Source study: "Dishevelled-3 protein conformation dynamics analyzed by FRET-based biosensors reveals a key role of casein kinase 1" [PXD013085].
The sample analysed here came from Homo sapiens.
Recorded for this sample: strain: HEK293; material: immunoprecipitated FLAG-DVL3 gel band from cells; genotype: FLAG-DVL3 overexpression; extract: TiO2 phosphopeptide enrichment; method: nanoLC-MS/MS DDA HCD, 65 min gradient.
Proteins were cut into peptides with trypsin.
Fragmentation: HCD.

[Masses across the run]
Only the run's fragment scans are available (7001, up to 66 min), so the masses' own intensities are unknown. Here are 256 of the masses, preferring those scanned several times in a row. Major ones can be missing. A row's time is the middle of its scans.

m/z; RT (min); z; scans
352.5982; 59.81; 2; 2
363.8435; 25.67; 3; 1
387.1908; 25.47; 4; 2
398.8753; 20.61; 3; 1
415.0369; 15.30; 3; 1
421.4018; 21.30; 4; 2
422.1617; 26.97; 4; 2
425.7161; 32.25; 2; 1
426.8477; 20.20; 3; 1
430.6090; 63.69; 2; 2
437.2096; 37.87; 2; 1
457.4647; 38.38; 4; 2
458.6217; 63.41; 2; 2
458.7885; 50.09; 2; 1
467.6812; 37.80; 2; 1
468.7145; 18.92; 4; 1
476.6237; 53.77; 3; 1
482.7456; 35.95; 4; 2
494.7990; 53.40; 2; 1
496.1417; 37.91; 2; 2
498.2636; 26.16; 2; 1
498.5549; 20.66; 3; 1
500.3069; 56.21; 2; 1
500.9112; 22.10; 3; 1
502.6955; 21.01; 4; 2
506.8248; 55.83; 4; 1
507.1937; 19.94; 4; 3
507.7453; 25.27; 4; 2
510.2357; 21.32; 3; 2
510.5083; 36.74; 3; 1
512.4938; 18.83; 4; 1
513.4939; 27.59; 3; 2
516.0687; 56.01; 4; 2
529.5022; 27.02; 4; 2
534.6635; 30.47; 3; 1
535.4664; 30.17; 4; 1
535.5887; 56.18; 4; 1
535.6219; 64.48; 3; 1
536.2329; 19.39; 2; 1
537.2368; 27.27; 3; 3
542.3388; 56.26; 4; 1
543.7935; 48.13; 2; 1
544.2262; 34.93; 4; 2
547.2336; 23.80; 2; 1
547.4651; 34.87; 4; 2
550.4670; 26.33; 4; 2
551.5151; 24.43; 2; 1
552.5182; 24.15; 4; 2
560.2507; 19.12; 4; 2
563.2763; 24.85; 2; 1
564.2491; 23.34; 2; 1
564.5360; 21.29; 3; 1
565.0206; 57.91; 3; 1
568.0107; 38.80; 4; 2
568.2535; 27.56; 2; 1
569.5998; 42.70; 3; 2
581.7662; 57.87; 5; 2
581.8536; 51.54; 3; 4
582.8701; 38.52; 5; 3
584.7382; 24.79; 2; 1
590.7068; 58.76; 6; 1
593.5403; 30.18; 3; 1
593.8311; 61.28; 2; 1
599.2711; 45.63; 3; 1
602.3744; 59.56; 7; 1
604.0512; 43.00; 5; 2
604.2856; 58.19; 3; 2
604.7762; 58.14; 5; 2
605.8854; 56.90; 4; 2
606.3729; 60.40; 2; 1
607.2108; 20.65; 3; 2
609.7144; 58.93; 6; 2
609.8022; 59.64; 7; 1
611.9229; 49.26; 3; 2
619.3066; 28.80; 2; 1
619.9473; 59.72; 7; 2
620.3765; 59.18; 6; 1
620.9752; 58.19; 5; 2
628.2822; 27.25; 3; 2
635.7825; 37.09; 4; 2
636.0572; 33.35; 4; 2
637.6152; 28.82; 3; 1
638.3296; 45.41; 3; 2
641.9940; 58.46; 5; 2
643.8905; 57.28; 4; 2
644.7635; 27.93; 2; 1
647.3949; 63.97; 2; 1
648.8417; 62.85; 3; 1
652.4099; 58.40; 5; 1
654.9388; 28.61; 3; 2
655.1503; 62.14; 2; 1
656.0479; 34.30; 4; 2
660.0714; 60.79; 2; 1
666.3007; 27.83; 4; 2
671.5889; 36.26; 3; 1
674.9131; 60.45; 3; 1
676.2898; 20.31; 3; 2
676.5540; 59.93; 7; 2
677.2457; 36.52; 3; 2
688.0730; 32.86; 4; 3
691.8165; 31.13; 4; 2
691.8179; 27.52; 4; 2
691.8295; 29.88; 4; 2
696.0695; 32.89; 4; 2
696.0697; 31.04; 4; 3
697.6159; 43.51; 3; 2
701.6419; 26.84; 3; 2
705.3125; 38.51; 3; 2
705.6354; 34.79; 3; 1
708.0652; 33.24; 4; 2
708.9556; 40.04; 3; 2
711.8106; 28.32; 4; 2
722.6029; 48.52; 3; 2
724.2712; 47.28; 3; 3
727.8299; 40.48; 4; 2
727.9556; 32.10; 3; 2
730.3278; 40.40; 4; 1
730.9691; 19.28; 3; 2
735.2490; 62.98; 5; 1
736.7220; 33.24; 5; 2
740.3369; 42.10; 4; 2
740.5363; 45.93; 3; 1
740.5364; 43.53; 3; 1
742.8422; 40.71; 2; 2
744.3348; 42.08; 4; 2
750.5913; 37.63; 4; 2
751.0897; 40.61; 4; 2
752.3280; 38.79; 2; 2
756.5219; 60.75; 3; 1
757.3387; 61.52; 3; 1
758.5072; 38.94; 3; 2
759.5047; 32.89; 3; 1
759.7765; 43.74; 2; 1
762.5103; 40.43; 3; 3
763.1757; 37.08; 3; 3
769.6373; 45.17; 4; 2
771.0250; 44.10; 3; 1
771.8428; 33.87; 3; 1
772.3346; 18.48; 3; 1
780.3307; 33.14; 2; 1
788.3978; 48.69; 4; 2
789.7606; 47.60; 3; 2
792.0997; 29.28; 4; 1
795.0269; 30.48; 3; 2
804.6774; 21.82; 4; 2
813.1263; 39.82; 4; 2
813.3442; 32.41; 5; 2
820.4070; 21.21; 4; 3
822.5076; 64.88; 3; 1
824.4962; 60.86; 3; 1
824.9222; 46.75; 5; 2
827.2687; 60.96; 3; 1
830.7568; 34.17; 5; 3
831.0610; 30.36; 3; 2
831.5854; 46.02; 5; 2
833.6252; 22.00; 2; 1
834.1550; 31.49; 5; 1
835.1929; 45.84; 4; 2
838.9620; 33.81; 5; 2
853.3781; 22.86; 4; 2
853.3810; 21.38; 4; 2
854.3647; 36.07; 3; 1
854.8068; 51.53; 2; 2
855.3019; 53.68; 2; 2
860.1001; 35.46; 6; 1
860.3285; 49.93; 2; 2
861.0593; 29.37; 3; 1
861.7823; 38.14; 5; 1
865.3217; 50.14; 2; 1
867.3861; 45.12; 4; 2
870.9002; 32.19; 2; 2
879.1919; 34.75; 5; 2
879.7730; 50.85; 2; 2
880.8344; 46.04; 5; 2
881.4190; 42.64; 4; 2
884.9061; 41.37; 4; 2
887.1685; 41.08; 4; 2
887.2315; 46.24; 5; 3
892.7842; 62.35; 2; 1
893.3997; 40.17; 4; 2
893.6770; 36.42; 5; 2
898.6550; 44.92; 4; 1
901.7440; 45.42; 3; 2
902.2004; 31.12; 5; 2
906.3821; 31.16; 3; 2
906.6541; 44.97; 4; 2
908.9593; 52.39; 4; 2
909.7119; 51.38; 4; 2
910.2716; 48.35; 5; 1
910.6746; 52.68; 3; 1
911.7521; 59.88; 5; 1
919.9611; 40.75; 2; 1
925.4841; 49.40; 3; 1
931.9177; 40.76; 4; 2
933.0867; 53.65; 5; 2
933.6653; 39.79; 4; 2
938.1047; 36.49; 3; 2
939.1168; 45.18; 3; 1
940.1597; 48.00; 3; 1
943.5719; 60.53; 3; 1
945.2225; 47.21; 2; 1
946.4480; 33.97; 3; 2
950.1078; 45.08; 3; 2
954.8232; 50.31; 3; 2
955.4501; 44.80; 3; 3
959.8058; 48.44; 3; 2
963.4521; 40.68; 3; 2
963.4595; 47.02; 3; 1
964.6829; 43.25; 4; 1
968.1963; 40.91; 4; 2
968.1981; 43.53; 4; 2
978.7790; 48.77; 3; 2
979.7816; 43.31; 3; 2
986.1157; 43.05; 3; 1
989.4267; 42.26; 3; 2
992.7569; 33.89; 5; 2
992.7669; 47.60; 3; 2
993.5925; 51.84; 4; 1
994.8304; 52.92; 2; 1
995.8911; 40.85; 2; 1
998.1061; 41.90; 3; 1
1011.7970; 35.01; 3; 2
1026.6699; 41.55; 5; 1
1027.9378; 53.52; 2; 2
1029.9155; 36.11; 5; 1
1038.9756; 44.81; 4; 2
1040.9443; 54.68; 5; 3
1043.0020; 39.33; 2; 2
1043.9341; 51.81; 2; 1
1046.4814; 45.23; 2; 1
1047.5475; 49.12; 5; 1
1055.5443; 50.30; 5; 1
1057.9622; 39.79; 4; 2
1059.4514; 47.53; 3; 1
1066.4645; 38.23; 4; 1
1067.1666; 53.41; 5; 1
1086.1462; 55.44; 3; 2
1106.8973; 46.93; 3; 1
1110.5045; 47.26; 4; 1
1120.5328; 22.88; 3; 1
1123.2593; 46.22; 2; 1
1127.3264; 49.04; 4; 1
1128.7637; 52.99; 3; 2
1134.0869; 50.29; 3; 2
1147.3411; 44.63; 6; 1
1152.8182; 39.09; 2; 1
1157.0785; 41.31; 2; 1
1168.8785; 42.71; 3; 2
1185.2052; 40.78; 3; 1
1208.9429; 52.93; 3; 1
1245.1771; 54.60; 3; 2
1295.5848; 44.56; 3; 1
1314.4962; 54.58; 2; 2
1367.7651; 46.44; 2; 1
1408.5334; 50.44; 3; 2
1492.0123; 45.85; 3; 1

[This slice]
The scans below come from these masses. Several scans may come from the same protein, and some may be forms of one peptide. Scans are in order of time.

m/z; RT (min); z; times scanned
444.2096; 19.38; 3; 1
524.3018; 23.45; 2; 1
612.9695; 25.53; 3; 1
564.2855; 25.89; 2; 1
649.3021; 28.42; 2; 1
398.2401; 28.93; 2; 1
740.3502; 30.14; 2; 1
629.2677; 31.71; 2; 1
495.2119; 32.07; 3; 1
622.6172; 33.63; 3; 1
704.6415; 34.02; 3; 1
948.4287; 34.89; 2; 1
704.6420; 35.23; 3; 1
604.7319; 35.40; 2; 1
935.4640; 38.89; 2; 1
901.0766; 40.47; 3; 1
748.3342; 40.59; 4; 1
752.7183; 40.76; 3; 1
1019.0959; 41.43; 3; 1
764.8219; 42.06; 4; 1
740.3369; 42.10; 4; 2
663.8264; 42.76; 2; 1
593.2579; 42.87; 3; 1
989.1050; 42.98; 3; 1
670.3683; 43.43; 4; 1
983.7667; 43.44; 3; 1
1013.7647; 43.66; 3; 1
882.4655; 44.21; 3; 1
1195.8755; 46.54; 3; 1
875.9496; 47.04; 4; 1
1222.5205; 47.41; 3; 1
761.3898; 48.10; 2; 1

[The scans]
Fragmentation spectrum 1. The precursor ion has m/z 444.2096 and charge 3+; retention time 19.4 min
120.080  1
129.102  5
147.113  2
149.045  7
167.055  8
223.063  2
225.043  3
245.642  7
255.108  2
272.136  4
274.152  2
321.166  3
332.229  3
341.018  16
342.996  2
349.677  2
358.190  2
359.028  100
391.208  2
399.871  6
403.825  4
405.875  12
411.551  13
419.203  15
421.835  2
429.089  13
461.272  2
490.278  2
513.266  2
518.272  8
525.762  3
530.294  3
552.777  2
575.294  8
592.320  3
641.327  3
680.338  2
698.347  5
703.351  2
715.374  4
What each peak is:
147.113  y1 +K
332.229  y3 +GK
461.272  y4 +E
272.136  b2 +DR
419.203  b3 +F
518.272  b4 +V
575.294  b5 +G
703.351  b6 +Q
129.102  y1-H2O
530.294  y5-H3PO4
715.374  y7-H3PO4
358.190  y7-H3PO4++
255.108  b2-NH3
391.208  a3
490.278  a4
411.551  prec-H3PO4+++
120.080  immonium F
Interpretation: DRFVGQS[Phospho]EGKK (confidence 0.98)
From: SAFB-like transcription modulator (SLTM, Q9NWH9)

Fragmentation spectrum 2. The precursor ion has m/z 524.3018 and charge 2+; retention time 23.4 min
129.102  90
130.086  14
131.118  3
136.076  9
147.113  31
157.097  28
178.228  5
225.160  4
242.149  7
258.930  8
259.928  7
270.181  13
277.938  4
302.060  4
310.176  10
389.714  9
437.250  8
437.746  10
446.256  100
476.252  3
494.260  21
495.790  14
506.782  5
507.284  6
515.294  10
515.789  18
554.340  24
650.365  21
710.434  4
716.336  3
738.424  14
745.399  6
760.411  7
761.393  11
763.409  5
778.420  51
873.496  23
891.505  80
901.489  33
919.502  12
What each peak is:
147.113  y1 +K
310.176  y2 +Y
494.260  y4 +PS
650.365  y5 +R
778.420  y6 +Q
389.714  y6++
891.505  y7 +L
446.256  y7++
495.790  y8++ +V
157.097  b2 +GV
270.181  b3 +L
554.340  b5 +QR
738.424  b7 +PS
901.489  b8 +Y
130.086  y1-NH3
476.252  y4-H2O
760.411  y6-H2O
761.393  y6-NH3
873.496  y7-H2O
437.250  y7-H2O++
437.746  y7-NH3++
129.102  a2
710.434  a7
515.294  prec-H2O++
515.789  prec-NH3++
242.149  internal LQ
136.076  immonium Y
Interpretation: GVLQRPSYK (confidence 0.99)
From: Segment polarity protein dishevelled homolog DVL-3 (DVL3, Q92997)

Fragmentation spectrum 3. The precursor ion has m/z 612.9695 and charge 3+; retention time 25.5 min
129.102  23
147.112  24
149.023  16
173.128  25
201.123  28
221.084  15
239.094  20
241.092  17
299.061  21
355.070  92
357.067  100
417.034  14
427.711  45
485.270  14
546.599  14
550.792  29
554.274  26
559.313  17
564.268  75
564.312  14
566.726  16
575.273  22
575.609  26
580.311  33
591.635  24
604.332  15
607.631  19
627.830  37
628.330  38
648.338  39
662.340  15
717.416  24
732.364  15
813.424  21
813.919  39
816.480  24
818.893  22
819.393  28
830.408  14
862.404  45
What each peak is:
147.112  y1 +K
604.332  y5
717.416  y6 +I
816.480  y7 +V
550.792  y9++ +HM[Oxidation]
627.830  y11++ +PG
818.893  y14++ +SKS[Phospho]
862.404  y15++ +S
575.273  y15+++
201.123  b2 +IS
129.102  y1-H2O
662.340  y12-H3PO4++
813.424  y15-H3PO4++
830.408  y15-CH4SO++
485.270  b5-H3PO4
173.128  a2
580.311  prec-H3PO4+++
591.635  prec-CH4SO+++
575.609  y15+++ M+1
628.330  y11++ M+1
813.919  y15-H3PO4++ M+1
819.393  y14++ M+1
Interpretation: ISSKS[Phospho]PGHM[Oxidation]VILDQTK (confidence 0.98)
From: SAFB-like transcription modulator (SLTM, Q9NWH9)

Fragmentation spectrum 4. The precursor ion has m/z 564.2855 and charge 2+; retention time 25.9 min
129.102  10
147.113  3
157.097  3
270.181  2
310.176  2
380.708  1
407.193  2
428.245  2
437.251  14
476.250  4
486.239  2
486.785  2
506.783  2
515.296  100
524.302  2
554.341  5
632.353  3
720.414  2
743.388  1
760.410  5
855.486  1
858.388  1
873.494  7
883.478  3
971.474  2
Compared with scan 2, this peptide measures about 79.97 Da heavier. Recurring here: that scan's b2, b3, b5, y1 and y2. Moved by the same mass, divided by the ion's charge: scan 2's y6 to 858.388, y7 to 971.474, y7++ to 486.239.
What each peak is:
147.113  y1 +K
310.176  y2 +Y
858.388  y6
971.474  y7 +L
486.239  y7++
157.097  b2 +GV
270.181  b3 +L
554.341  b5 +QR
476.250  y4-H3PO4
632.353  y5-H3PO4
760.410  y6-H3PO4
380.708  y6-H3PO4++
873.494  y7-H3PO4
437.251  y7-H3PO4++
486.785  y8-H3PO4++
720.414  b7-H3PO4
883.478  b8-H3PO4
129.102  a2
515.296  prec-H3PO4++
Interpretation: GVLQRPS[Phospho]YK (confidence 0.99)
From: Segment polarity protein dishevelled homolog DVL-3 (DVL3, Q92997)

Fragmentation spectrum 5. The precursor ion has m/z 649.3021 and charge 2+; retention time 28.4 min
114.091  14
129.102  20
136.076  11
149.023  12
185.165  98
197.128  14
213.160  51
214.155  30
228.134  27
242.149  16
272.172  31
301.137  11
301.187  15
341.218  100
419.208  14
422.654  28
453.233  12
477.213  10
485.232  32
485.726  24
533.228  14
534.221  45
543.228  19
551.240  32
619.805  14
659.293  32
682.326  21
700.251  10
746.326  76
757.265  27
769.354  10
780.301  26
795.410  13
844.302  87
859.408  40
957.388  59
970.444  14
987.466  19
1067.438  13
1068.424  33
What each peak is:
272.172  y2 +PR
419.208  y3 +M[Oxidation]
700.251  y5 +NS[Phospho]
757.265  y6 +G
844.302  y7 +S
422.654  y7++
957.388  y8 +I
543.228  y9++ +Q
213.160  b2 +IV
341.218  b3 +Q
659.293  y6-H3PO4
746.326  y7-H3PO4
780.301  y7-CH4SO
859.408  y8-H3PO4
987.466  y9-H3PO4
1067.438  y9-H2O
1068.424  y9-NH3
534.221  y9-H2O++
185.165  a2
214.155  internal QI-CO
228.134  internal VQ
242.149  internal QI
Interpretation: IVQISGNS[Phospho]M[Oxidation]PR (confidence 0.99)
From: SAFB-like transcription modulator (SLTM, Q9NWH9)

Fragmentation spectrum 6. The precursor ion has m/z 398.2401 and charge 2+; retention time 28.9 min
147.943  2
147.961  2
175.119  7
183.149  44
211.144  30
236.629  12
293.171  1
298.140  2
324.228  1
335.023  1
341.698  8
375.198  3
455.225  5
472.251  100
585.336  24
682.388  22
What each peak is:
175.119  y1 +R
375.198  y3 +AE
472.251  y4 +P
236.629  y4++
585.336  y5 +L
293.171  y5++
682.388  y6 +P
341.698  y6++
211.144  b2 +LP
324.228  b3 +L
455.225  y4-NH3
183.149  a2
298.140  internal PAE
Interpretation: LPLPAER (confidence 0.98)
From: Segment polarity protein dishevelled homolog DVL-3 (DVL3, Q92997)

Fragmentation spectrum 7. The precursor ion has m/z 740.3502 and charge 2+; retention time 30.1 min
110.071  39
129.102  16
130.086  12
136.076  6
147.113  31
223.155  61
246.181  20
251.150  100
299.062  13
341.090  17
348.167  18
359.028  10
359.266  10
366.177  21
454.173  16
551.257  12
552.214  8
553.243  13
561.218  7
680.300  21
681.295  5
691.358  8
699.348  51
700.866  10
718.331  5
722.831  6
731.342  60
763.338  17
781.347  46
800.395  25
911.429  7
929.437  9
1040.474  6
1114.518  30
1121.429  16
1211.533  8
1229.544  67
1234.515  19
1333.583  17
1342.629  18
What each peak is:
147.113  y1 +K
246.181  y2 +V
359.266  y3 +L
699.348  y5 +PY[Phospho]
800.395  y6 +T
929.437  y7 +E
1114.518  y9 +GQ
1229.544  y10 +D
1342.629  y11 +L
251.150  b2 +HL
366.177  b3 +D
551.257  b5 +GQ
680.300  b6 +E
781.347  b7 +T
1121.429  b9 +PY[Phospho]
561.218  b9++
1234.515  b10 +L
1333.583  b11 +V
129.102  y1-H2O
130.086  y1-NH3
911.429  y7-H2O
1040.474  y8-NH3
1211.533  y10-H2O
348.167  b3-H2O
763.338  b7-H2O
552.214  b9-H2O++
223.155  a2
691.358  prec-H3PO4++
731.342  prec-H2O++
341.090  internal PY[Phospho]
454.173  internal PY[Phospho]L
553.243  internal PY[Phospho]LV
110.071  immonium H
136.076  immonium Y
Interpretation: HLDGQETPY[Phospho]LVK (confidence 0.99)
From: Segment polarity protein dishevelled homolog DVL-3 (DVL3, Q92997)

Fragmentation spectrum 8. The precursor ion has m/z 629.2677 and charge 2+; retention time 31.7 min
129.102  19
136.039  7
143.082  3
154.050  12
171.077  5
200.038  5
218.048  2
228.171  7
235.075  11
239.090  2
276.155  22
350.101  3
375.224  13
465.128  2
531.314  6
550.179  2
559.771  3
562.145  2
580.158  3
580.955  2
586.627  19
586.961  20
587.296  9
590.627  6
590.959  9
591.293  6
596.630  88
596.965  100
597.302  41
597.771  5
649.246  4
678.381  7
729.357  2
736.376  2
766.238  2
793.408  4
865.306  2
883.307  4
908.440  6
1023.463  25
What each peak is:
276.155  y2 +KE
375.224  y3 +V
531.314  y5 +GV
678.381  y6 +F
793.408  y7 +D
908.440  y8 +D
1023.463  y9 +D
235.075  b2 +SM[Oxidation]
350.101  b3 +D
465.128  b4 +D
580.158  b5 +D
883.307  b8 +FGV
171.077  b2-CH4SO
562.145  b5-H2O
766.238  b7-H2O
865.306  b8-H2O
Interpretation: SM[Oxidation]DDDFGVVKE (confidence 0.99)
From: Segment polarity protein dishevelled homolog DVL-3 (DVL3, Q92997)

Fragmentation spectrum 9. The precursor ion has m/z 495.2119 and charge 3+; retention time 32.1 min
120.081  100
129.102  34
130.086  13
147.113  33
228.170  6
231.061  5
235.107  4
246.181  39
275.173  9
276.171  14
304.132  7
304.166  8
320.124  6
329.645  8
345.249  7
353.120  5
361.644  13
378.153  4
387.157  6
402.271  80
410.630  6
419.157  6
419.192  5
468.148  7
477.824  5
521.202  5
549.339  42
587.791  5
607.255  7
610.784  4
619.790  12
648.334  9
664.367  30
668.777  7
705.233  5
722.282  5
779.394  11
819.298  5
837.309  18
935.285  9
What each peak is:
147.113  y1 +K
246.181  y2 +V
345.249  y3 +V
402.271  y4 +G
549.339  y5 +F
275.173  y5++
664.367  y6 +D
779.394  y7 +D
668.777  y11++
276.171  b2 +FK
705.233  b5 +S[Phospho]M[Oxidation]D
353.120  b5++
410.630  b6++ +D
935.285  b7 +D
468.148  b7++
129.102  y1-H2O
130.086  y1-NH3
228.170  y2-H2O
619.790  y11-H3PO4++
607.255  b5-H3PO4
304.132  b5-H3PO4++
722.282  b6-H3PO4
361.644  b6-H3PO4++
837.309  b7-H3PO4
419.157  b7-H3PO4++
521.202  b9-H3PO4++
231.061  internal DD
304.166  internal FGV
320.124  internal DFG
419.192  internal DFGV
120.081  immonium F
Interpretation: FKS[Phospho]M[Oxidation]DDDFGVVK (confidence 0.99)
From: Segment polarity protein dishevelled homolog DVL-3 (DVL3, Q92997)

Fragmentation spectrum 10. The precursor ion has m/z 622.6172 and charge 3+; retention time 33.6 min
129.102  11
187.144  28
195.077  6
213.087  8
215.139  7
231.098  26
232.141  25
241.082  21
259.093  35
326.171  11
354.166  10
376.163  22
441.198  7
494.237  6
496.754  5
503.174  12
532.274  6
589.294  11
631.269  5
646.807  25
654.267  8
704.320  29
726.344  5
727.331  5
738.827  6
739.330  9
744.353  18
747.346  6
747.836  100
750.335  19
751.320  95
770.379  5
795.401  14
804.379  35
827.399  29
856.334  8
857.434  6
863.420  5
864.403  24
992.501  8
What each peak is:
232.141  y2 +GR
494.237  y4 +FN[Deamidated]
654.267  y5 +C[Carbamidomethyl]
751.320  y6 +P
376.163  y6++
864.403  y7 +L
992.501  y8 +K
496.754  y8++
532.274  y9++ +A
589.294  y10++ +N
646.807  y11++ +D
704.320  y12++ +D
747.836  y13++ +S
804.379  y14++ +I
259.093  b2 +EE
738.827  y13-H2O++
739.330  y13-NH3++
241.082  b2-H2O
354.166  b3-H2O
441.198  b4-H2O
856.334  b8-H2O
231.098  a2
Interpretation: EEISDDNAKLPC[Carbamidomethyl]FN[Deamidated]GR (confidence 0.98)
From: Segment polarity protein dishevelled homolog DVL-3 (DVL3, Q92997)

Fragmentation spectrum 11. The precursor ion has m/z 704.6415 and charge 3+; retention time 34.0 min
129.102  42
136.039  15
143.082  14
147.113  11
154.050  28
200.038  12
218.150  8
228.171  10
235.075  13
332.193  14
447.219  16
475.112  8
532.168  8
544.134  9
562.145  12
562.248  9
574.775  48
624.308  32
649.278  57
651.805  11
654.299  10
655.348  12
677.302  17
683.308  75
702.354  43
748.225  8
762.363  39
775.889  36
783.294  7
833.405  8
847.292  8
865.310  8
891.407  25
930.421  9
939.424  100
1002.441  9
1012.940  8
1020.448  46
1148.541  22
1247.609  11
What each peak is:
147.113  y1 +K
218.150  y2 +A
332.193  y3 +N
447.219  y4 +D
562.248  y5 +D
649.278  y6 +S
762.363  y7 +I
891.407  y8 +E
1020.448  y9 +E
1148.541  y10 +K
574.775  y10++
1247.609  y11 +V
624.308  y11++
702.354  y13++ +GV
775.889  y14++ +F
833.405  y15++ +D
939.424  y17++ +D[Dehydrated]D
1012.940  y18++ +M[Oxidation]
235.075  b2 +SM[Oxidation]
562.145  b5 +D[Dehydrated]DD
865.310  b8 +FGV
129.102  y1-H2O
1002.441  y9-H2O
930.421  y17-H2O++
544.134  b5-H2O
748.225  b7-H2O
847.292  b8-H2O
683.308  prec-CH4SO+++
228.171  internal VK
475.112  internal M[Oxidation]D[Dehydrated]DD
Interpretation: SM[Oxidation]D[Dehydrated]DDFGVVKEEISDDNAK (confidence 0.40); SM[Oxidation]DD[Dehydrated]DFGVVKEEISDDNAK (confidence 0.40); SM[Oxidation]DDD[Dehydrated]FGVVKEEISDDNAK (confidence 0.05)
The doubt is over which residue is modified.
From: Segment polarity protein dishevelled homolog DVL-3 (DVL3, Q92997)

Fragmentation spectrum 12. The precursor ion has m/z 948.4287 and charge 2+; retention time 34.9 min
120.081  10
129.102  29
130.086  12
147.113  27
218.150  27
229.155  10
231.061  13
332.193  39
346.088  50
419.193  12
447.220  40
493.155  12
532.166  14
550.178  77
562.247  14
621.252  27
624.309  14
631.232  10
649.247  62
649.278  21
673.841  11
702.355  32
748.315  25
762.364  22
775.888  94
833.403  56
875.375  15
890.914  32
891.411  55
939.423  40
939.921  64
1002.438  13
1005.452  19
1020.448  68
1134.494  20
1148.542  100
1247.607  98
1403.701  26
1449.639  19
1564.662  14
What each peak is:
147.113  y1 +K
218.150  y2 +A
332.193  y3 +N
447.220  y4 +D
562.247  y5 +D
649.278  y6 +S
762.364  y7 +I
891.411  y8 +E
1020.448  y9 +E
1148.542  y10 +K
1247.607  y11 +V
624.309  y11++
673.841  y12++ +V
1403.701  y13 +G
702.355  y13++
775.888  y14++ +F
833.403  y15++ +D
890.914  y16++ +D
231.061  b2 +DD
346.088  b3 +D
493.155  b4 +F
550.178  b5 +G
649.247  b6 +V
748.315  b7 +V
1005.452  b9 +KE
1134.494  b10 +E
1449.639  b13 +ISD
1564.662  b14 +D
875.375  b16++ +NA
129.102  y1-H2O
130.086  y1-NH3
1002.438  y9-H2O
532.166  b5-H2O
631.232  b6-H2O
621.252  a6
939.423  prec-H2O++
939.921  prec-NH3++
419.193  internal DFGV
120.081  immonium F
Interpretation: DDDFGVVKEEISDDNAK (confidence 0.99)
From: Segment polarity protein dishevelled homolog DVL-3 (DVL3, Q92997)

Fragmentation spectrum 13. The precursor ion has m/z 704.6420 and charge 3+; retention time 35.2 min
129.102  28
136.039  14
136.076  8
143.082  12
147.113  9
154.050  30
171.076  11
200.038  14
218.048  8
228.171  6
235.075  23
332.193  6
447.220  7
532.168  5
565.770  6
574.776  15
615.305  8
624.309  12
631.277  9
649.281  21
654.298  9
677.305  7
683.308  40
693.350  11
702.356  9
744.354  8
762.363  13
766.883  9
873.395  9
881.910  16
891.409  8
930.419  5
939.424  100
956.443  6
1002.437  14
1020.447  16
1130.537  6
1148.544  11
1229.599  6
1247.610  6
What each peak is:
147.113  y1 +K
332.193  y3 +NA
447.220  y4 +D
649.281  y6 +SD
762.363  y7 +I
891.409  y8 +E
1020.447  y9 +E
1148.544  y10 +K
574.776  y10++
1247.610  y11 +V
624.309  y11++
702.356  y13++ +GV
881.910  y16++ +DD[Dehydrated]F
939.424  y17++ +D
235.075  b2 +SM[Oxidation]
129.102  y1-H2O
744.354  y7-H2O
873.395  y8-H2O
1002.437  y9-H2O
1130.537  y10-H2O
565.770  y10-H2O++
1229.599  y11-H2O
615.305  y11-H2O++
693.350  y13-H2O++
766.883  y14-H2O++
930.419  y17-H2O++
171.076  b2-CH4SO
683.308  prec-CH4SO+++
228.171  internal VK
Interpretation: SM[Oxidation]DDD[Dehydrated]FGVVKEEISDDNAK (confidence 0.25); SM[Oxidation]DD[Dehydrated]DFGVVKEEISDDNAK (confidence 0.25)
The doubt is over which residue is modified.
From: Segment polarity protein dishevelled homolog DVL-3 (DVL3, Q92997), if the peptide is right

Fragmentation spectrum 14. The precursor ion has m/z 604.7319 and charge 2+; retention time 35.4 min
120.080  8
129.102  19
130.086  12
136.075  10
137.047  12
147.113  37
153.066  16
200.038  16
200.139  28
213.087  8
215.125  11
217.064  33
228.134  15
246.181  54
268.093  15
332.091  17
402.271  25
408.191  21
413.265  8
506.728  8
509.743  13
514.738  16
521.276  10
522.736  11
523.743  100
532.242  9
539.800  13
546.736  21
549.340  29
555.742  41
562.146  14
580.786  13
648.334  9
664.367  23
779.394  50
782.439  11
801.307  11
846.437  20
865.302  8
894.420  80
Compared with scan 9, the neutral mass is about 275.16 Da lighter. Shared peaks include scan 9's y1, y2, y4, y5, y6 and y7.
What each peak is:
147.113  y1 +K
246.181  y2 +V
402.271  y4 +GV
549.340  y5 +F
664.367  y6 +D
779.394  y7 +D
894.420  y8 +D
129.102  y1-H2O
130.086  y1-NH3
217.064  b2-H3PO4
332.091  b3-H3PO4
562.146  b5-H3PO4
865.302  b8-H3PO4
555.742  prec-H3PO4++
120.080  immonium F
Interpretation: S[Phospho]M[Oxidation]DDDFGVVK (confidence 0.99)
From: Segment polarity protein dishevelled homolog DVL-3 (DVL3, Q92997)

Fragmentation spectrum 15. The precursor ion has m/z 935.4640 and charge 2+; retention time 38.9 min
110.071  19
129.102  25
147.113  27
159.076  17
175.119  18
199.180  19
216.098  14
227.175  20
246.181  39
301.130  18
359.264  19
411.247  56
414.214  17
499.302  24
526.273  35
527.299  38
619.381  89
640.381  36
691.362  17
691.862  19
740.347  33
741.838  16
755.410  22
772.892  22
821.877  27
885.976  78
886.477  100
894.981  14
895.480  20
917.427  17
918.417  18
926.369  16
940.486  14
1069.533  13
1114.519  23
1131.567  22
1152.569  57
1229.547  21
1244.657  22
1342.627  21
What each peak is:
147.113  y1 +K
246.181  y2 +V
359.264  y3 +L
619.381  y5 +PY
1114.519  y9
1229.547  y10 +D
1342.627  y11 +L
740.347  y12++ +H
821.877  y13++ +Y
227.175  b2 +II
527.299  b4 +YH
640.381  b5 +L
755.410  b6 +D
940.486  b8 +GQ
1069.533  b9 +E
129.102  y1-H2O
1131.567  y10-H3PO4
1244.657  y11-H3PO4
691.362  y12-H3PO4++
772.892  y13-H3PO4++
1152.569  b10-H3PO4
199.180  a2
499.302  a4
885.976  prec-H3PO4++
301.130  internal YH
414.214  internal IYH
110.071  immonium H
691.862  y12-H3PO4++ M+1
886.477  prec-H3PO4++ M+1
Interpretation: IIYHLDGQET[Phospho]PYLVK selected as M+1 (confidence 0.99)
From: Segment polarity protein dishevelled homolog DVL-3 (DVL3, Q92997)

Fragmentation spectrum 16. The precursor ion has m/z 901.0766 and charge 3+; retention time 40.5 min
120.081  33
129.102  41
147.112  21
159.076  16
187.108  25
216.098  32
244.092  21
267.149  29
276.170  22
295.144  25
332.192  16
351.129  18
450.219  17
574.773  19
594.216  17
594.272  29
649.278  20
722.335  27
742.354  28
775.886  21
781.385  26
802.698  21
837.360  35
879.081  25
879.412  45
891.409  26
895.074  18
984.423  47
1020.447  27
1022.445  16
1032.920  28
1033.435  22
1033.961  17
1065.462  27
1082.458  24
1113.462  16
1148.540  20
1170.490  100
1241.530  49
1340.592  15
What each peak is:
147.112  y1 +K
332.192  y3 +NA
649.278  y6 +SDD
891.409  y8 +EI
1020.447  y9 +E
1148.540  y10 +K
574.773  y10++
775.886  y14++
1065.462  y19++
295.144  b2 +FF
1241.530  b21++
129.102  y1-H2O
267.149  a2
879.081  prec-CH4SO+++
120.081  immonium F
879.412  prec-CH4SO+++ M+1
Interpretation: FFFKSM[Oxidation]DDDFGVVKEEISDDNAK selected as M+2 (confidence 0.90)
From: Segment polarity protein dishevelled homolog DVL-3 (DVL3, Q92997)

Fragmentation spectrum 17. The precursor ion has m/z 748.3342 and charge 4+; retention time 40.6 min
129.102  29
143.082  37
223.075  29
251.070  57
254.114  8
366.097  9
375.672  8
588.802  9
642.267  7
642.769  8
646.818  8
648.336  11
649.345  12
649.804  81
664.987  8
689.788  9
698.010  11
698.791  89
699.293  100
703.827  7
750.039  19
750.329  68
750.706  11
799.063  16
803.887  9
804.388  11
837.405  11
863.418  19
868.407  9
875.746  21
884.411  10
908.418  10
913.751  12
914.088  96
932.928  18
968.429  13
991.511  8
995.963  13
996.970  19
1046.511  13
What each peak is:
750.329  y6
375.672  y6++
863.418  y7 +L
991.511  y8 +K
588.802  y10++ +NA
703.827  y12++ +DD
803.887  y14++ +IS
868.407  y15++ +E
932.928  y16++ +E
996.970  y17++ +K
664.987  y17+++
1046.511  y18++ +V
698.010  y18+++
750.039  y20+++ +GV
799.063  y21+++ +F
837.405  y22+++ +D
875.746  y23+++ +D
914.088  y24+++ +D
968.429  y25+++ +M[Dioxidation]
251.070  b2 +SM[Dioxidation]
366.097  b3 +D
223.075  a2
804.388  y14++ M+1
Interpretation: SM[Dioxidation]DDDFGVVKEEISDDNAKLPC[Carbamidomethyl]FNGR (confidence 0.85)
From: Segment polarity protein dishevelled homolog DVL-3 (DVL3, Q92997)

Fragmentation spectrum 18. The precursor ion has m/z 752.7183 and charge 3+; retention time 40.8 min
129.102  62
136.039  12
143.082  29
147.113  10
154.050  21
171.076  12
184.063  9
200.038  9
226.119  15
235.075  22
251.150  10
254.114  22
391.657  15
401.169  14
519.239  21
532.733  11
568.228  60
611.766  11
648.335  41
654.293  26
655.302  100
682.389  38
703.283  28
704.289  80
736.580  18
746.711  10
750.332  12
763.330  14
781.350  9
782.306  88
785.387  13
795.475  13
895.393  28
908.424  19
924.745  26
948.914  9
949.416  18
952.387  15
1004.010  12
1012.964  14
What each peak is:
682.389  y6
795.475  y7 +L
251.150  b2 +HL
781.350  b7
763.330  b7-H2O
746.711  prec-H2O+++
Interpretation: HLDGQETPY[Phospho]LVKLPLPAER (confidence 0.60)
From: Segment polarity protein dishevelled homolog DVL-3 (DVL3, Q92997), if the peptide is right

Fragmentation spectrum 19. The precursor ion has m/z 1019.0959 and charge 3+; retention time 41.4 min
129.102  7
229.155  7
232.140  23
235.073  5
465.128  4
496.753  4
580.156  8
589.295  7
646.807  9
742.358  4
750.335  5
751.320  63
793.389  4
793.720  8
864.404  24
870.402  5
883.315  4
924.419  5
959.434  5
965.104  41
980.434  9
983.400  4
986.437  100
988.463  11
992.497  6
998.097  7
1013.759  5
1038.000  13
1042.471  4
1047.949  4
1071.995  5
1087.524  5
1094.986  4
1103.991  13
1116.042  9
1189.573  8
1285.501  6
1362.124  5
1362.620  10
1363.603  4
Relative to scan 10, the neutral mass is about 1189.44 Da heavier. Shared peaks include scan 10's y2, y6, y7, y8, y8++, y10++ and y11++.
What each peak is:
232.140  y2 +GR
751.320  y6
864.404  y7 +L
992.497  y8 +K
496.753  y8++
589.295  y10++ +NA
646.807  y11++ +D
235.073  b2 +SM[Oxidation]
465.128  b4 +DD
580.156  b5 +D
883.315  b8 +FGV
924.419  y16-H3PO4++
988.463  y17-H3PO4++
1038.000  y18-H3PO4++
1087.524  y19-H3PO4++
1116.042  y20-H3PO4++
1189.573  y21-H3PO4++
1362.124  y24-H3PO4++
983.400  b18-H3PO4++
1103.991  b20-H3PO4++
986.437  prec-H3PO4+++
1362.620  y24-H3PO4++ M+1
Interpretation: SM[Oxidation]DDDFGVVKEEIS[Phospho]DDNAKLPC[Carbamidomethyl]FN[Deamidated]GR (confidence 0.80)
From: Segment polarity protein dishevelled homolog DVL-3 (DVL3, Q92997), if the peptide is right

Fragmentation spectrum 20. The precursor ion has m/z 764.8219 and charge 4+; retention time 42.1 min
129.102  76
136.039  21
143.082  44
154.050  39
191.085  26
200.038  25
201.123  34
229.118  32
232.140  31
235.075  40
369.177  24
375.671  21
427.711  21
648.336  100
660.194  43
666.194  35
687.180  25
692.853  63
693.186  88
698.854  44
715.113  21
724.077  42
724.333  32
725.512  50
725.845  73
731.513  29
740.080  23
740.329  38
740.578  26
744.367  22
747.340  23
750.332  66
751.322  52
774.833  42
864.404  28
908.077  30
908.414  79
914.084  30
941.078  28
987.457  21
What each peak is: no assignments
Interpretation: no confident match

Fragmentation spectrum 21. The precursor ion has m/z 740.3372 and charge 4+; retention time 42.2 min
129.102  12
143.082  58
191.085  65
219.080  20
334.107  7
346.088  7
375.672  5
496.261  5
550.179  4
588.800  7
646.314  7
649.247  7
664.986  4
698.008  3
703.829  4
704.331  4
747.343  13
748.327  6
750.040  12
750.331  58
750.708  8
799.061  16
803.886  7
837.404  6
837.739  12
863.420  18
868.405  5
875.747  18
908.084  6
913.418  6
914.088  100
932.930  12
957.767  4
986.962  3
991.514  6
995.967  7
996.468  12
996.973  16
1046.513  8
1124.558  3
Compared with scan 17, the neutral mass is about 31.99 Da lighter. The peaks in common include scan 17's y17+++, y18++, y18+++, y20+++, y21+++, y22+++, y23+++ and y24+++. Shifted by that mass, divided by the ion's charge: that scan's b2 to 219.080, b3 to 334.107, y25+++ to 957.767.
What each peak is:
750.331  y6
375.672  y6++
863.420  y7 +L
991.514  y8 +K
496.261  y8++
588.800  y10++ +NA
646.314  y11++ +D
703.829  y12++ +D
747.343  y13++ +S
803.886  y14++ +I
868.405  y15++ +E
932.930  y16++ +E
996.973  y17++ +K
664.986  y17+++
1046.513  y18++ +V
698.008  y18+++
1124.558  y20++ +GV
750.040  y20+++
799.061  y21+++ +F
837.404  y22+++ +D
875.747  y23+++ +D
914.088  y24+++ +D
957.767  y25+++ +M
219.080  b2 +SM
334.107  b3 +D
191.085  a2
346.088  internal DDD
704.331  y12++ M+1
837.739  y22+++ M+1
Interpretation: SMDDDFGVVKEEISDDNAKLPC[Carbamidomethyl]FNGR (confidence 0.99)
From: Segment polarity protein dishevelled homolog DVL-3 (DVL3, Q92997)

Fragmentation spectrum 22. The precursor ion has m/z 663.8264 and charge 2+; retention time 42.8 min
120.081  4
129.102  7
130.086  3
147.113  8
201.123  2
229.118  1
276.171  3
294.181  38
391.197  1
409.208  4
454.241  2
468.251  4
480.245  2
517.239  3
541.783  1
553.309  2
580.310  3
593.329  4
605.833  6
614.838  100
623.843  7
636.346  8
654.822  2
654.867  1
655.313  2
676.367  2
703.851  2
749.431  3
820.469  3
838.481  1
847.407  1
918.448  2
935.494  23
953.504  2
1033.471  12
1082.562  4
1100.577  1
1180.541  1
What each peak is:
147.113  y1 +K
294.181  y2 +F
409.208  y3 +D
480.245  y4 +A
593.329  y5 +L
454.241  b4
553.309  b5 +V
847.407  b7 +T[Phospho]L
918.448  b8 +A
1033.471  b9 +D
517.239  b9++
1180.541  b10 +F
129.102  y1-H2O
130.086  y1-NH3
276.171  y2-H2O
391.197  y3-H2O
676.367  y6-H3PO4
636.346  b6-H3PO4
749.431  b7-H3PO4
820.469  b8-H3PO4
935.494  b9-H3PO4
468.251  b9-H3PO4++
1082.562  b10-H3PO4
541.783  b10-H3PO4++
614.838  prec-H3PO4++
654.822  prec-H2O++
655.313  prec-NH3++
120.081  immonium F
Interpretation: PAERVT[Phospho]LADFK (confidence 0.99)
From: Segment polarity protein dishevelled homolog DVL-3 (DVL3, Q92997)

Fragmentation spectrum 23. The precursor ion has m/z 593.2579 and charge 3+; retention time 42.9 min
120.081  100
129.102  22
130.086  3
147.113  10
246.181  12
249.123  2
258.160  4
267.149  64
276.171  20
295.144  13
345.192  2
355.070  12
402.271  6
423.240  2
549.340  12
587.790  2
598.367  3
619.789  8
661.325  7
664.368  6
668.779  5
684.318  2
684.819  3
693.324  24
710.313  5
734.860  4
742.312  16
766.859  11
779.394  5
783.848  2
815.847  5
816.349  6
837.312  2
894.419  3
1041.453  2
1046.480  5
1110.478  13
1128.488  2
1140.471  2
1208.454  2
Against scan 9, the neutral mass is about 294.14 Da heavier. Shared peaks include scan 9's y1, y2, y4, y5, y6, y7 and y11++.
What each peak is:
147.113  y1 +K
246.181  y2 +V
402.271  y4 +GV
549.340  y5 +F
664.368  y6 +D
779.394  y7 +D
894.419  y8 +D
1041.453  y9 +M[Oxidation]
1208.454  y10 +S[Phospho]
668.779  y11++ +K
742.312  y12++ +F
815.847  y13++ +F
295.144  b2 +FF
129.102  y1-H2O
130.086  y1-NH3
1110.478  y10-H3PO4
619.789  y11-H3PO4++
693.324  y12-H3PO4++
710.313  y12-CH4SO++
766.859  y13-H3PO4++
783.848  y13-CH4SO++
267.149  a2
276.171  internal FK
423.240  internal FFK
120.081  immonium F
816.349  y13++ M+1
Interpretation: FFFKS[Phospho]M[Oxidation]DDDFGVVK (confidence 0.99)
From: Segment polarity protein dishevelled homolog DVL-3 (DVL3, Q92997)

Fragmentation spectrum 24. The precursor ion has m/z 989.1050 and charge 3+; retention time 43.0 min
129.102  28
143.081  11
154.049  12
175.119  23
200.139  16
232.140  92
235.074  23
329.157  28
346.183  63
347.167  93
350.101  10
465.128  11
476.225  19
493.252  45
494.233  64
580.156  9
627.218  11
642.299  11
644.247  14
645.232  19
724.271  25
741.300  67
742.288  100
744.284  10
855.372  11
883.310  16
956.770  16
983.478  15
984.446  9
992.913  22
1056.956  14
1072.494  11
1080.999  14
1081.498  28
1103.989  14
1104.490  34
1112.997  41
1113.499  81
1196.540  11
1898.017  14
What each peak is:
175.119  y1 +R
232.140  y2 +G
346.183  y3 +N
493.252  y4 +F
644.247  y5 +C[Trioxidation]
741.300  y6 +P
235.074  b2 +SM[Oxidation]
350.101  b3 +D
465.128  b4 +D
580.156  b5 +D
883.310  b8 +FGV
1112.997  b20++
329.157  y3-NH3
476.225  y4-NH3
627.218  y5-NH3
724.271  y6-NH3
855.372  y15-NH3++
1103.989  b20-H2O++
1104.490  b20-NH3++
200.139  internal AK
1113.499  b20++ M+1
Interpretation: SM[Oxidation]DDDFGVVKEEISDDNAKLPC[Trioxidation]FNGR (confidence 0.40)
From: Segment polarity protein dishevelled homolog DVL-3 (DVL3, Q92997), if the peptide is right

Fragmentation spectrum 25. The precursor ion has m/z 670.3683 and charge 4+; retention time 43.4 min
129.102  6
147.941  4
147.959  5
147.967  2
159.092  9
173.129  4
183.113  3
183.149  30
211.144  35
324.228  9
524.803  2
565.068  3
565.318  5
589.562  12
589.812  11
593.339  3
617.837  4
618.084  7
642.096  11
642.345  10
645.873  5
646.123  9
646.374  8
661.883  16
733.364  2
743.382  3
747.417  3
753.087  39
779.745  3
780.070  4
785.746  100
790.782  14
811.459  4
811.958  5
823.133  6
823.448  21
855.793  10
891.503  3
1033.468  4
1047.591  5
What each peak is:
891.503  y7
1047.591  y9 +GV
661.883  y11++ +FK
811.459  y14++ +LAD
785.746  y20+++
589.562  y20++++
823.448  y21+++ +L
617.837  y21++++
855.793  y22+++ +P
642.096  y22++++
211.144  b2 +LP
324.228  b3 +L
129.102  y1-H2O
743.382  b13-H2O++
183.149  a2
645.873  prec-H3PO4++++
589.812  y20++++ M+1
618.084  y21++++ M+1
642.345  y22++++ M+1
646.123  prec-H3PO4++++ M+1
646.374  prec-H3PO4++++ M+2
811.958  y14++ M+1
Interpretation: LPLPAERVT[Phospho]LADFKGVLQRPSYK (confidence 0.90)
From: Segment polarity protein dishevelled homolog DVL-3 (DVL3, Q92997)

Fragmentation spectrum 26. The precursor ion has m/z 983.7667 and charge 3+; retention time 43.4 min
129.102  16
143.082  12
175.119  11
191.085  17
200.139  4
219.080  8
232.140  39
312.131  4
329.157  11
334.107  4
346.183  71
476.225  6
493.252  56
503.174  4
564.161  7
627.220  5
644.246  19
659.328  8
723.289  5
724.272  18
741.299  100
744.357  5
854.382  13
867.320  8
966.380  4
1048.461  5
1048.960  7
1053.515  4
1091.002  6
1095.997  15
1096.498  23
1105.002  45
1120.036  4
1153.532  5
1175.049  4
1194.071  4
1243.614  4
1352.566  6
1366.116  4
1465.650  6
Relative to scan 21, this peptide measures about 9.04 Da lighter. Recurring here: scan 21's b2 and b3. Shifted by that mass, divided by the ion's charge: scan 21's y6 to 741.299, y7 to 854.382, y20++ to 1120.036.
What each peak is:
175.119  y1 +R
232.140  y2 +G
346.183  y3 +N
493.252  y4 +F
644.246  y5 +C[Trioxidation]
741.299  y6 +P
854.382  y7 +L
1053.515  y9 +AK
1120.036  y20++
1366.116  y24++
219.080  b2 +SM
334.107  b3 +D
564.161  b5 +DD
867.320  b8 +FGV
966.380  b9 +V
1352.566  b12 +KEE
1465.650  b13 +I
1048.461  b19++
1105.002  b20++ +L
1153.532  b21++ +P
329.157  y3-NH3
476.225  y4-NH3
627.220  y5-NH3
724.272  y6-NH3
1095.997  b20-H2O++
1096.498  b20-NH3++
191.085  a2
200.139  internal AK
1048.960  b19++ M+1
Interpretation: SMDDDFGVVKEEISDDNAKLPC[Trioxidation]FNGR (confidence 0.90)
From: Segment polarity protein dishevelled homolog DVL-3 (DVL3, Q92997)

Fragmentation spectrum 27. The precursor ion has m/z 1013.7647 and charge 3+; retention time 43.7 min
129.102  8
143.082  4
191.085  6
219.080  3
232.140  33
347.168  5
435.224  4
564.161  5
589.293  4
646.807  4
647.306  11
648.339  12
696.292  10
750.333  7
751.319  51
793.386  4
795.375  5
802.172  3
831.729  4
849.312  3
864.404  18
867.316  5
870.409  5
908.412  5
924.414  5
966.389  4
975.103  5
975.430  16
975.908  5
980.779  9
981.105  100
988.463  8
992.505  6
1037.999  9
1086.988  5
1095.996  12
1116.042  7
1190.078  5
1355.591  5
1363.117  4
Compared with scan 10, the neutral mass is about 1173.44 Da heavier. Shared peaks include scan 10's y2, y6, y7, y8, y10++ and y11++.
What each peak is:
232.140  y2 +GR
347.168  y3 +N[Deamidated]
751.319  y6 +PC[Carbamidomethyl]F
864.404  y7 +L
992.505  y8 +K
589.293  y10++ +NA
646.807  y11++ +D
1086.988  y18++
219.080  b2 +SM
564.161  b5 +DDD
867.316  b8 +FGV
966.389  b9 +V
795.375  y14-H3PO4++
924.414  y16-H3PO4++
988.463  y17-H3PO4++
1037.999  y18-H3PO4++
1116.042  y20-H3PO4++
849.312  b8-H2O
1095.996  b20-H3PO4++
1355.591  b24-H3PO4++
191.085  a2
981.105  prec-H3PO4+++
Interpretation: SMDDDFGVVKEEIS[Phospho]DDNAKLPC[Carbamidomethyl]FN[Deamidated]GR (confidence 0.85)
From: Segment polarity protein dishevelled homolog DVL-3 (DVL3, Q92997)

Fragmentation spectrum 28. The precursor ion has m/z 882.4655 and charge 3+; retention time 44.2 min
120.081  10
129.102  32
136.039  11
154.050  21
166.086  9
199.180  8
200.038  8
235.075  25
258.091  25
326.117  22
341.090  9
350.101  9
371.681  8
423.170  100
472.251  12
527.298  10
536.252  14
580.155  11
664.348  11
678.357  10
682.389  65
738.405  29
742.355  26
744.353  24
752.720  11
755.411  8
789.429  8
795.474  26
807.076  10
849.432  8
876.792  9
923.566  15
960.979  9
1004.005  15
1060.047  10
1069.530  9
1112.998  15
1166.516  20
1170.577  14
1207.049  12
What each peak is:
472.251  y4
682.389  y6 +PL
795.474  y7 +L
923.566  y8 +K
738.405  y12++
1060.047  y18++
752.720  y19+++ +H
807.076  y20+++ +Y
527.298  b4
755.411  b6 +LD
1069.530  b9 +GQE
1170.577  b10 +T
199.180  a2
876.792  prec-NH3+++
Interpretation: IIYHLDGQETPY[Phospho]LVKLPLPAER (confidence 0.90)
From: Segment polarity protein dishevelled homolog DVL-3 (DVL3, Q92997)

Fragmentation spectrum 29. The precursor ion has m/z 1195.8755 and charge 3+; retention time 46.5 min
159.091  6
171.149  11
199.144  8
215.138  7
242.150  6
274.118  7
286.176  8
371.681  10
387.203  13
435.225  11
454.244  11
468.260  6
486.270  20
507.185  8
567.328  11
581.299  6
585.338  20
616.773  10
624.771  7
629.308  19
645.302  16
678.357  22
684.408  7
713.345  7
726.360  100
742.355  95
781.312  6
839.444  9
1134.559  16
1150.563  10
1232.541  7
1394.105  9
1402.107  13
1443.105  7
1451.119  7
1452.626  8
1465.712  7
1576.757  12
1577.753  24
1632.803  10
What each peak is:
645.302  y5
742.355  y6 +P
371.681  y6++
624.771  y10++
199.144  b2 +VV
286.176  b3 +S
585.338  b5 +WL
684.408  b6 +V
1632.803  b16
678.357  y6-CH4SO
1150.563  y10-H3PO4
1402.107  y26-H3PO4++
454.244  b4-H2O
567.328  b5-H2O
171.149  a2
274.118  internal SW
387.203  internal SWL
486.270  internal VSWL
507.185  internal PS[Phospho]EL
159.091  immonium W
Interpretation: VVSWLVSAEGSHPDPAPFC[Carbamidomethyl]ADNPS[Phospho]ELPPPM[Oxidation]ER selected as M+1 (confidence 0.40); VVSWLVSAEGSHPDPAP[Oxidation]FC[Carbamidomethyl]ADNPS[Phospho]ELPPPMER selected as M+1 (confidence 0.20); VVSWLVSAEGSH[Oxidation]PDPAPFC[Carbamidomethyl]ADNPS[Phospho]ELPPPMER selected as M+1 (confidence 0.15)
The doubt is over which residue is modified.
From: Segment polarity protein dishevelled homolog DVL-3 (DVL3, Q92997), if the peptide is right

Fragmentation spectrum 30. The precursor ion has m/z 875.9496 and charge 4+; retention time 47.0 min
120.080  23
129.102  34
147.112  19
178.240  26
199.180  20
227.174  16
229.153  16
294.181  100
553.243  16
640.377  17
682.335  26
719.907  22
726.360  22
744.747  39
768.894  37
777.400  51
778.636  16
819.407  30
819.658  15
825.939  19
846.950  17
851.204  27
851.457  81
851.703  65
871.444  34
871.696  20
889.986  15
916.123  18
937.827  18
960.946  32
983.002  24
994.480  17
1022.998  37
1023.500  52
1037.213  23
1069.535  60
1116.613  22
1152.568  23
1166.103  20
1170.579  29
What each peak is:
147.112  y1 +K
294.181  y2 +F
768.894  y13++
777.400  y19+++
227.174  b2 +II
640.377  b5 +YHL
1069.535  b9
1170.579  b10 +T
129.102  y1-H2O
719.907  y13-H3PO4++
1116.613  y19-H3PO4++
1152.568  b10-H2O
199.180  a2
851.204  prec-H3PO4++++
871.444  prec-NH3++++
553.243  internal PY[Phospho]LV
120.080  immonium F
851.457  prec-H3PO4++++ M+1
851.703  prec-H3PO4++++ M+2
871.696  prec-NH3++++ M+1
Interpretation: IIYHLDGQETPY[Phospho]LVKLPLPAERVT[Phospho]LADFK selected as M+1 (confidence 0.90)
From: Segment polarity protein dishevelled homolog DVL-3 (DVL3, Q92997)

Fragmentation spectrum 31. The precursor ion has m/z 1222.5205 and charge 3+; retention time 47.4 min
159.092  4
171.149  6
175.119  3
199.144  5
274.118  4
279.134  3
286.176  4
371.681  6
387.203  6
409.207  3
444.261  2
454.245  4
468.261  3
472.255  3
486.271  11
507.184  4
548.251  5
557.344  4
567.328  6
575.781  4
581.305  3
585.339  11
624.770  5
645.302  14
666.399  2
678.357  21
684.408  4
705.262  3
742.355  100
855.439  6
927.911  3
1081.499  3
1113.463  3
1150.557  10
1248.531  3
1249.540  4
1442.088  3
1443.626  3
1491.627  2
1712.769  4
What each peak is:
175.119  y1 +R
548.251  y4 +PM[Oxidation]E
645.302  y5 +P
742.355  y6 +P
371.681  y6++
855.439  y7 +L
1248.531  y10 +PS[Phospho]E
624.770  y10++
199.144  b2 +VV
286.176  b3 +S
472.255  b4 +W
585.339  b5 +L
684.408  b6 +V
1712.769  b16
581.305  y5-CH4SO
678.357  y6-CH4SO
1150.557  y10-H3PO4
575.781  y10-H3PO4++
927.911  y16-H3PO4++
1442.088  y26-H3PO4++
1491.627  y27-H3PO4++
454.245  b4-H2O
567.328  b5-H2O
666.399  b6-H2O
171.149  a2
444.261  a4
557.344  a5
274.118  internal SW
387.203  internal SWL
486.271  internal VSWL
507.184  internal PS[Phospho]EL
705.262  internal PFC[Carbamidomethyl]ADN
159.092  immonium W
1249.540  y10 M+1
Interpretation: VVSWLVSAEGS[Phospho]HPDPAPFC[Carbamidomethyl]ADNPS[Phospho]ELPPPM[Oxidation]ER selected as M+1 (confidence 0.50); VVSWLVS[Phospho]AEGSHPDPAPFC[Carbamidomethyl]ADNPS[Phospho]ELPPPM[Oxidation]ER selected as M+1 (confidence 0.40)
The doubt is over which residue is modified.
From: Segment polarity protein dishevelled homolog DVL-3 (DVL3, Q92997)

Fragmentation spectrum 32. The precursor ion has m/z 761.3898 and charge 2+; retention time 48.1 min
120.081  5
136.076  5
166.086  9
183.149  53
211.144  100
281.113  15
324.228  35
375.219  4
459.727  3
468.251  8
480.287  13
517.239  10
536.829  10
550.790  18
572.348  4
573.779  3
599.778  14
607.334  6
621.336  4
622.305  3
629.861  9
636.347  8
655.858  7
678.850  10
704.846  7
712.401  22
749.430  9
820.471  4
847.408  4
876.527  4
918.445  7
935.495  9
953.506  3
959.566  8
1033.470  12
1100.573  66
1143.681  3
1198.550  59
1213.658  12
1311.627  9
Relative to scan 6, this peptide measures about 726.30 Da heavier. Recurring here: that scan's b2 and b3. Shifted by that mass, divided by the ion's charge: scan 6's y4 to 1198.550 (y10 here), y4++ to 599.778 (y10++ here), y5 to 1311.627 (y11 here), y6++ to 704.846 (y12++ here).
What each peak is:
166.086  y1 +F
281.113  y2 +D
1198.550  y10
599.778  y10++
1311.627  y11 +L
704.846  y12++ +P
211.144  b2 +LP
324.228  b3 +L
876.527  b8
621.336  b11++ +T[Phospho]LA
678.850  b12++ +D
1100.573  y10-H3PO4
550.790  y10-H3PO4++
1213.658  y11-H3PO4
607.334  y11-H3PO4++
655.858  y12-H3PO4++
959.566  b9-H3PO4
480.287  b9-H3PO4++
536.829  b10-H3PO4++
1143.681  b11-H3PO4
572.348  b11-H3PO4++
629.861  b12-H3PO4++
183.149  a2
712.401  prec-H3PO4++
120.081  immonium F
Interpretation: LPLPAERVT[Phospho]LADF (confidence 0.99)
From: Segment polarity protein dishevelled homolog DVL-3 (DVL3, Q92997)

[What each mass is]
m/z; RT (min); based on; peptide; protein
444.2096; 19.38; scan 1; DRFVGQS[Phospho]EGKK; SLTM
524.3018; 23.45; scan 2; GVLQRPSYK; DVL3
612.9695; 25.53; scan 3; ISSKS[Phospho]PGHM[Oxidation]VILDQTK; SLTM
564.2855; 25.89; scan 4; GVLQRPS[Phospho]YK; DVL3
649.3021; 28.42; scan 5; IVQISGNS[Phospho]M[Oxidation]PR; SLTM
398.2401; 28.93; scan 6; LPLPAER; DVL3
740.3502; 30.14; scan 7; HLDGQETPY[Phospho]LVK; DVL3
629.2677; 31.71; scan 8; SM[Oxidation]DDDFGVVKE; DVL3
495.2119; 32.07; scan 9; FKS[Phospho]M[Oxidation]DDDFGVVK; DVL3
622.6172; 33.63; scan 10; EEISDDNAKLPC[Carbamidomethyl]FN[Deamidated]GR; DVL3
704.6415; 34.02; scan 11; SM[Oxidation]D[Dehydrated]DDFGVVKEEISDDNAK (site uncertain); DVL3
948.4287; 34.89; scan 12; DDDFGVVKEEISDDNAK; DVL3
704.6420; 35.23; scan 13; SM[Oxidation]DDD[Dehydrated]FGVVKEEISDDNAK (only a guess); DVL3, if the peptide is right
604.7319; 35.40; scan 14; S[Phospho]M[Oxidation]DDDFGVVK; DVL3
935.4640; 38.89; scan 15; IIYHLDGQET[Phospho]PYLVK selected as M+1; DVL3
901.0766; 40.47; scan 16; FFFKSM[Oxidation]DDDFGVVKEEISDDNAK selected as M+2; DVL3
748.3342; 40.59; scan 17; SM[Dioxidation]DDDFGVVKEEISDDNAKLPC[Carbamidomethyl]FNGR; DVL3
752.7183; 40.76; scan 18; HLDGQETPY[Phospho]LVKLPLPAER (uncertain); DVL3, if the peptide is right
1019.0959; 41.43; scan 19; SM[Oxidation]DDDFGVVKEEIS[Phospho]DDNAKLPC[Carbamidomethyl]FN[Deamidated]GR (uncertain); DVL3, if the peptide is right
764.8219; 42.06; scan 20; unknown; -
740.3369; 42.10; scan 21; SMDDDFGVVKEEISDDNAKLPC[Carbamidomethyl]FNGR; DVL3
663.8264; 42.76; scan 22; PAERVT[Phospho]LADFK; DVL3
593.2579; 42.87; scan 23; FFFKS[Phospho]M[Oxidation]DDDFGVVK; DVL3
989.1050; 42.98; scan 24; SM[Oxidation]DDDFGVVKEEISDDNAKLPC[Trioxidation]FNGR (only a guess); DVL3, if the peptide is right
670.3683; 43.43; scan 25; LPLPAERVT[Phospho]LADFKGVLQRPSYK; DVL3
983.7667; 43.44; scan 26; SMDDDFGVVKEEISDDNAKLPC[Trioxidation]FNGR; DVL3
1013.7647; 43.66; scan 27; SMDDDFGVVKEEIS[Phospho]DDNAKLPC[Carbamidomethyl]FN[Deamidated]GR; DVL3
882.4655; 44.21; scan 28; IIYHLDGQETPY[Phospho]LVKLPLPAER; DVL3
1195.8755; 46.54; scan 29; VVSWLVSAEGSHPDPAPFC[Carbamidomethyl]ADNPS[Phospho]ELPPPM[Oxidation]ER selected as M+1 (only a guess); DVL3, if the peptide is right
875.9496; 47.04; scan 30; IIYHLDGQETPY[Phospho]LVKLPLPAERVT[Phospho]LADFK selected as M+1; DVL3
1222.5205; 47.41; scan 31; VVSWLVSAEGS[Phospho]HPDPAPFC[Carbamidomethyl]ADNPS[Phospho]ELPPPM[Oxidation]ER selected as M+1 (site uncertain); DVL3
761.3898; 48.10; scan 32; LPLPAERVT[Phospho]LADF; DVL3

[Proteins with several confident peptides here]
- Scans 1, 3 and 5: 3 peptides of SAFB-like transcription modulator (SLTM, Q9NWH9). These scans cover residues 549-564, 794-804 and 1007-1017 of its 1034 residues.
- Scans 2, 4, 6, 7, 8, 9, 10, 11, 12, 14, 15, 16, 17, 21, 22, 23, 25, 26, 27, 28, 30, 31 and 32: 19 peptides of Segment polarity protein dishevelled homolog DVL-3 (DVL3, Q92997). These scans cover residues 6-105 of its 716 residues. Scans 13, 18, 19, 24 and 29 may belong here too.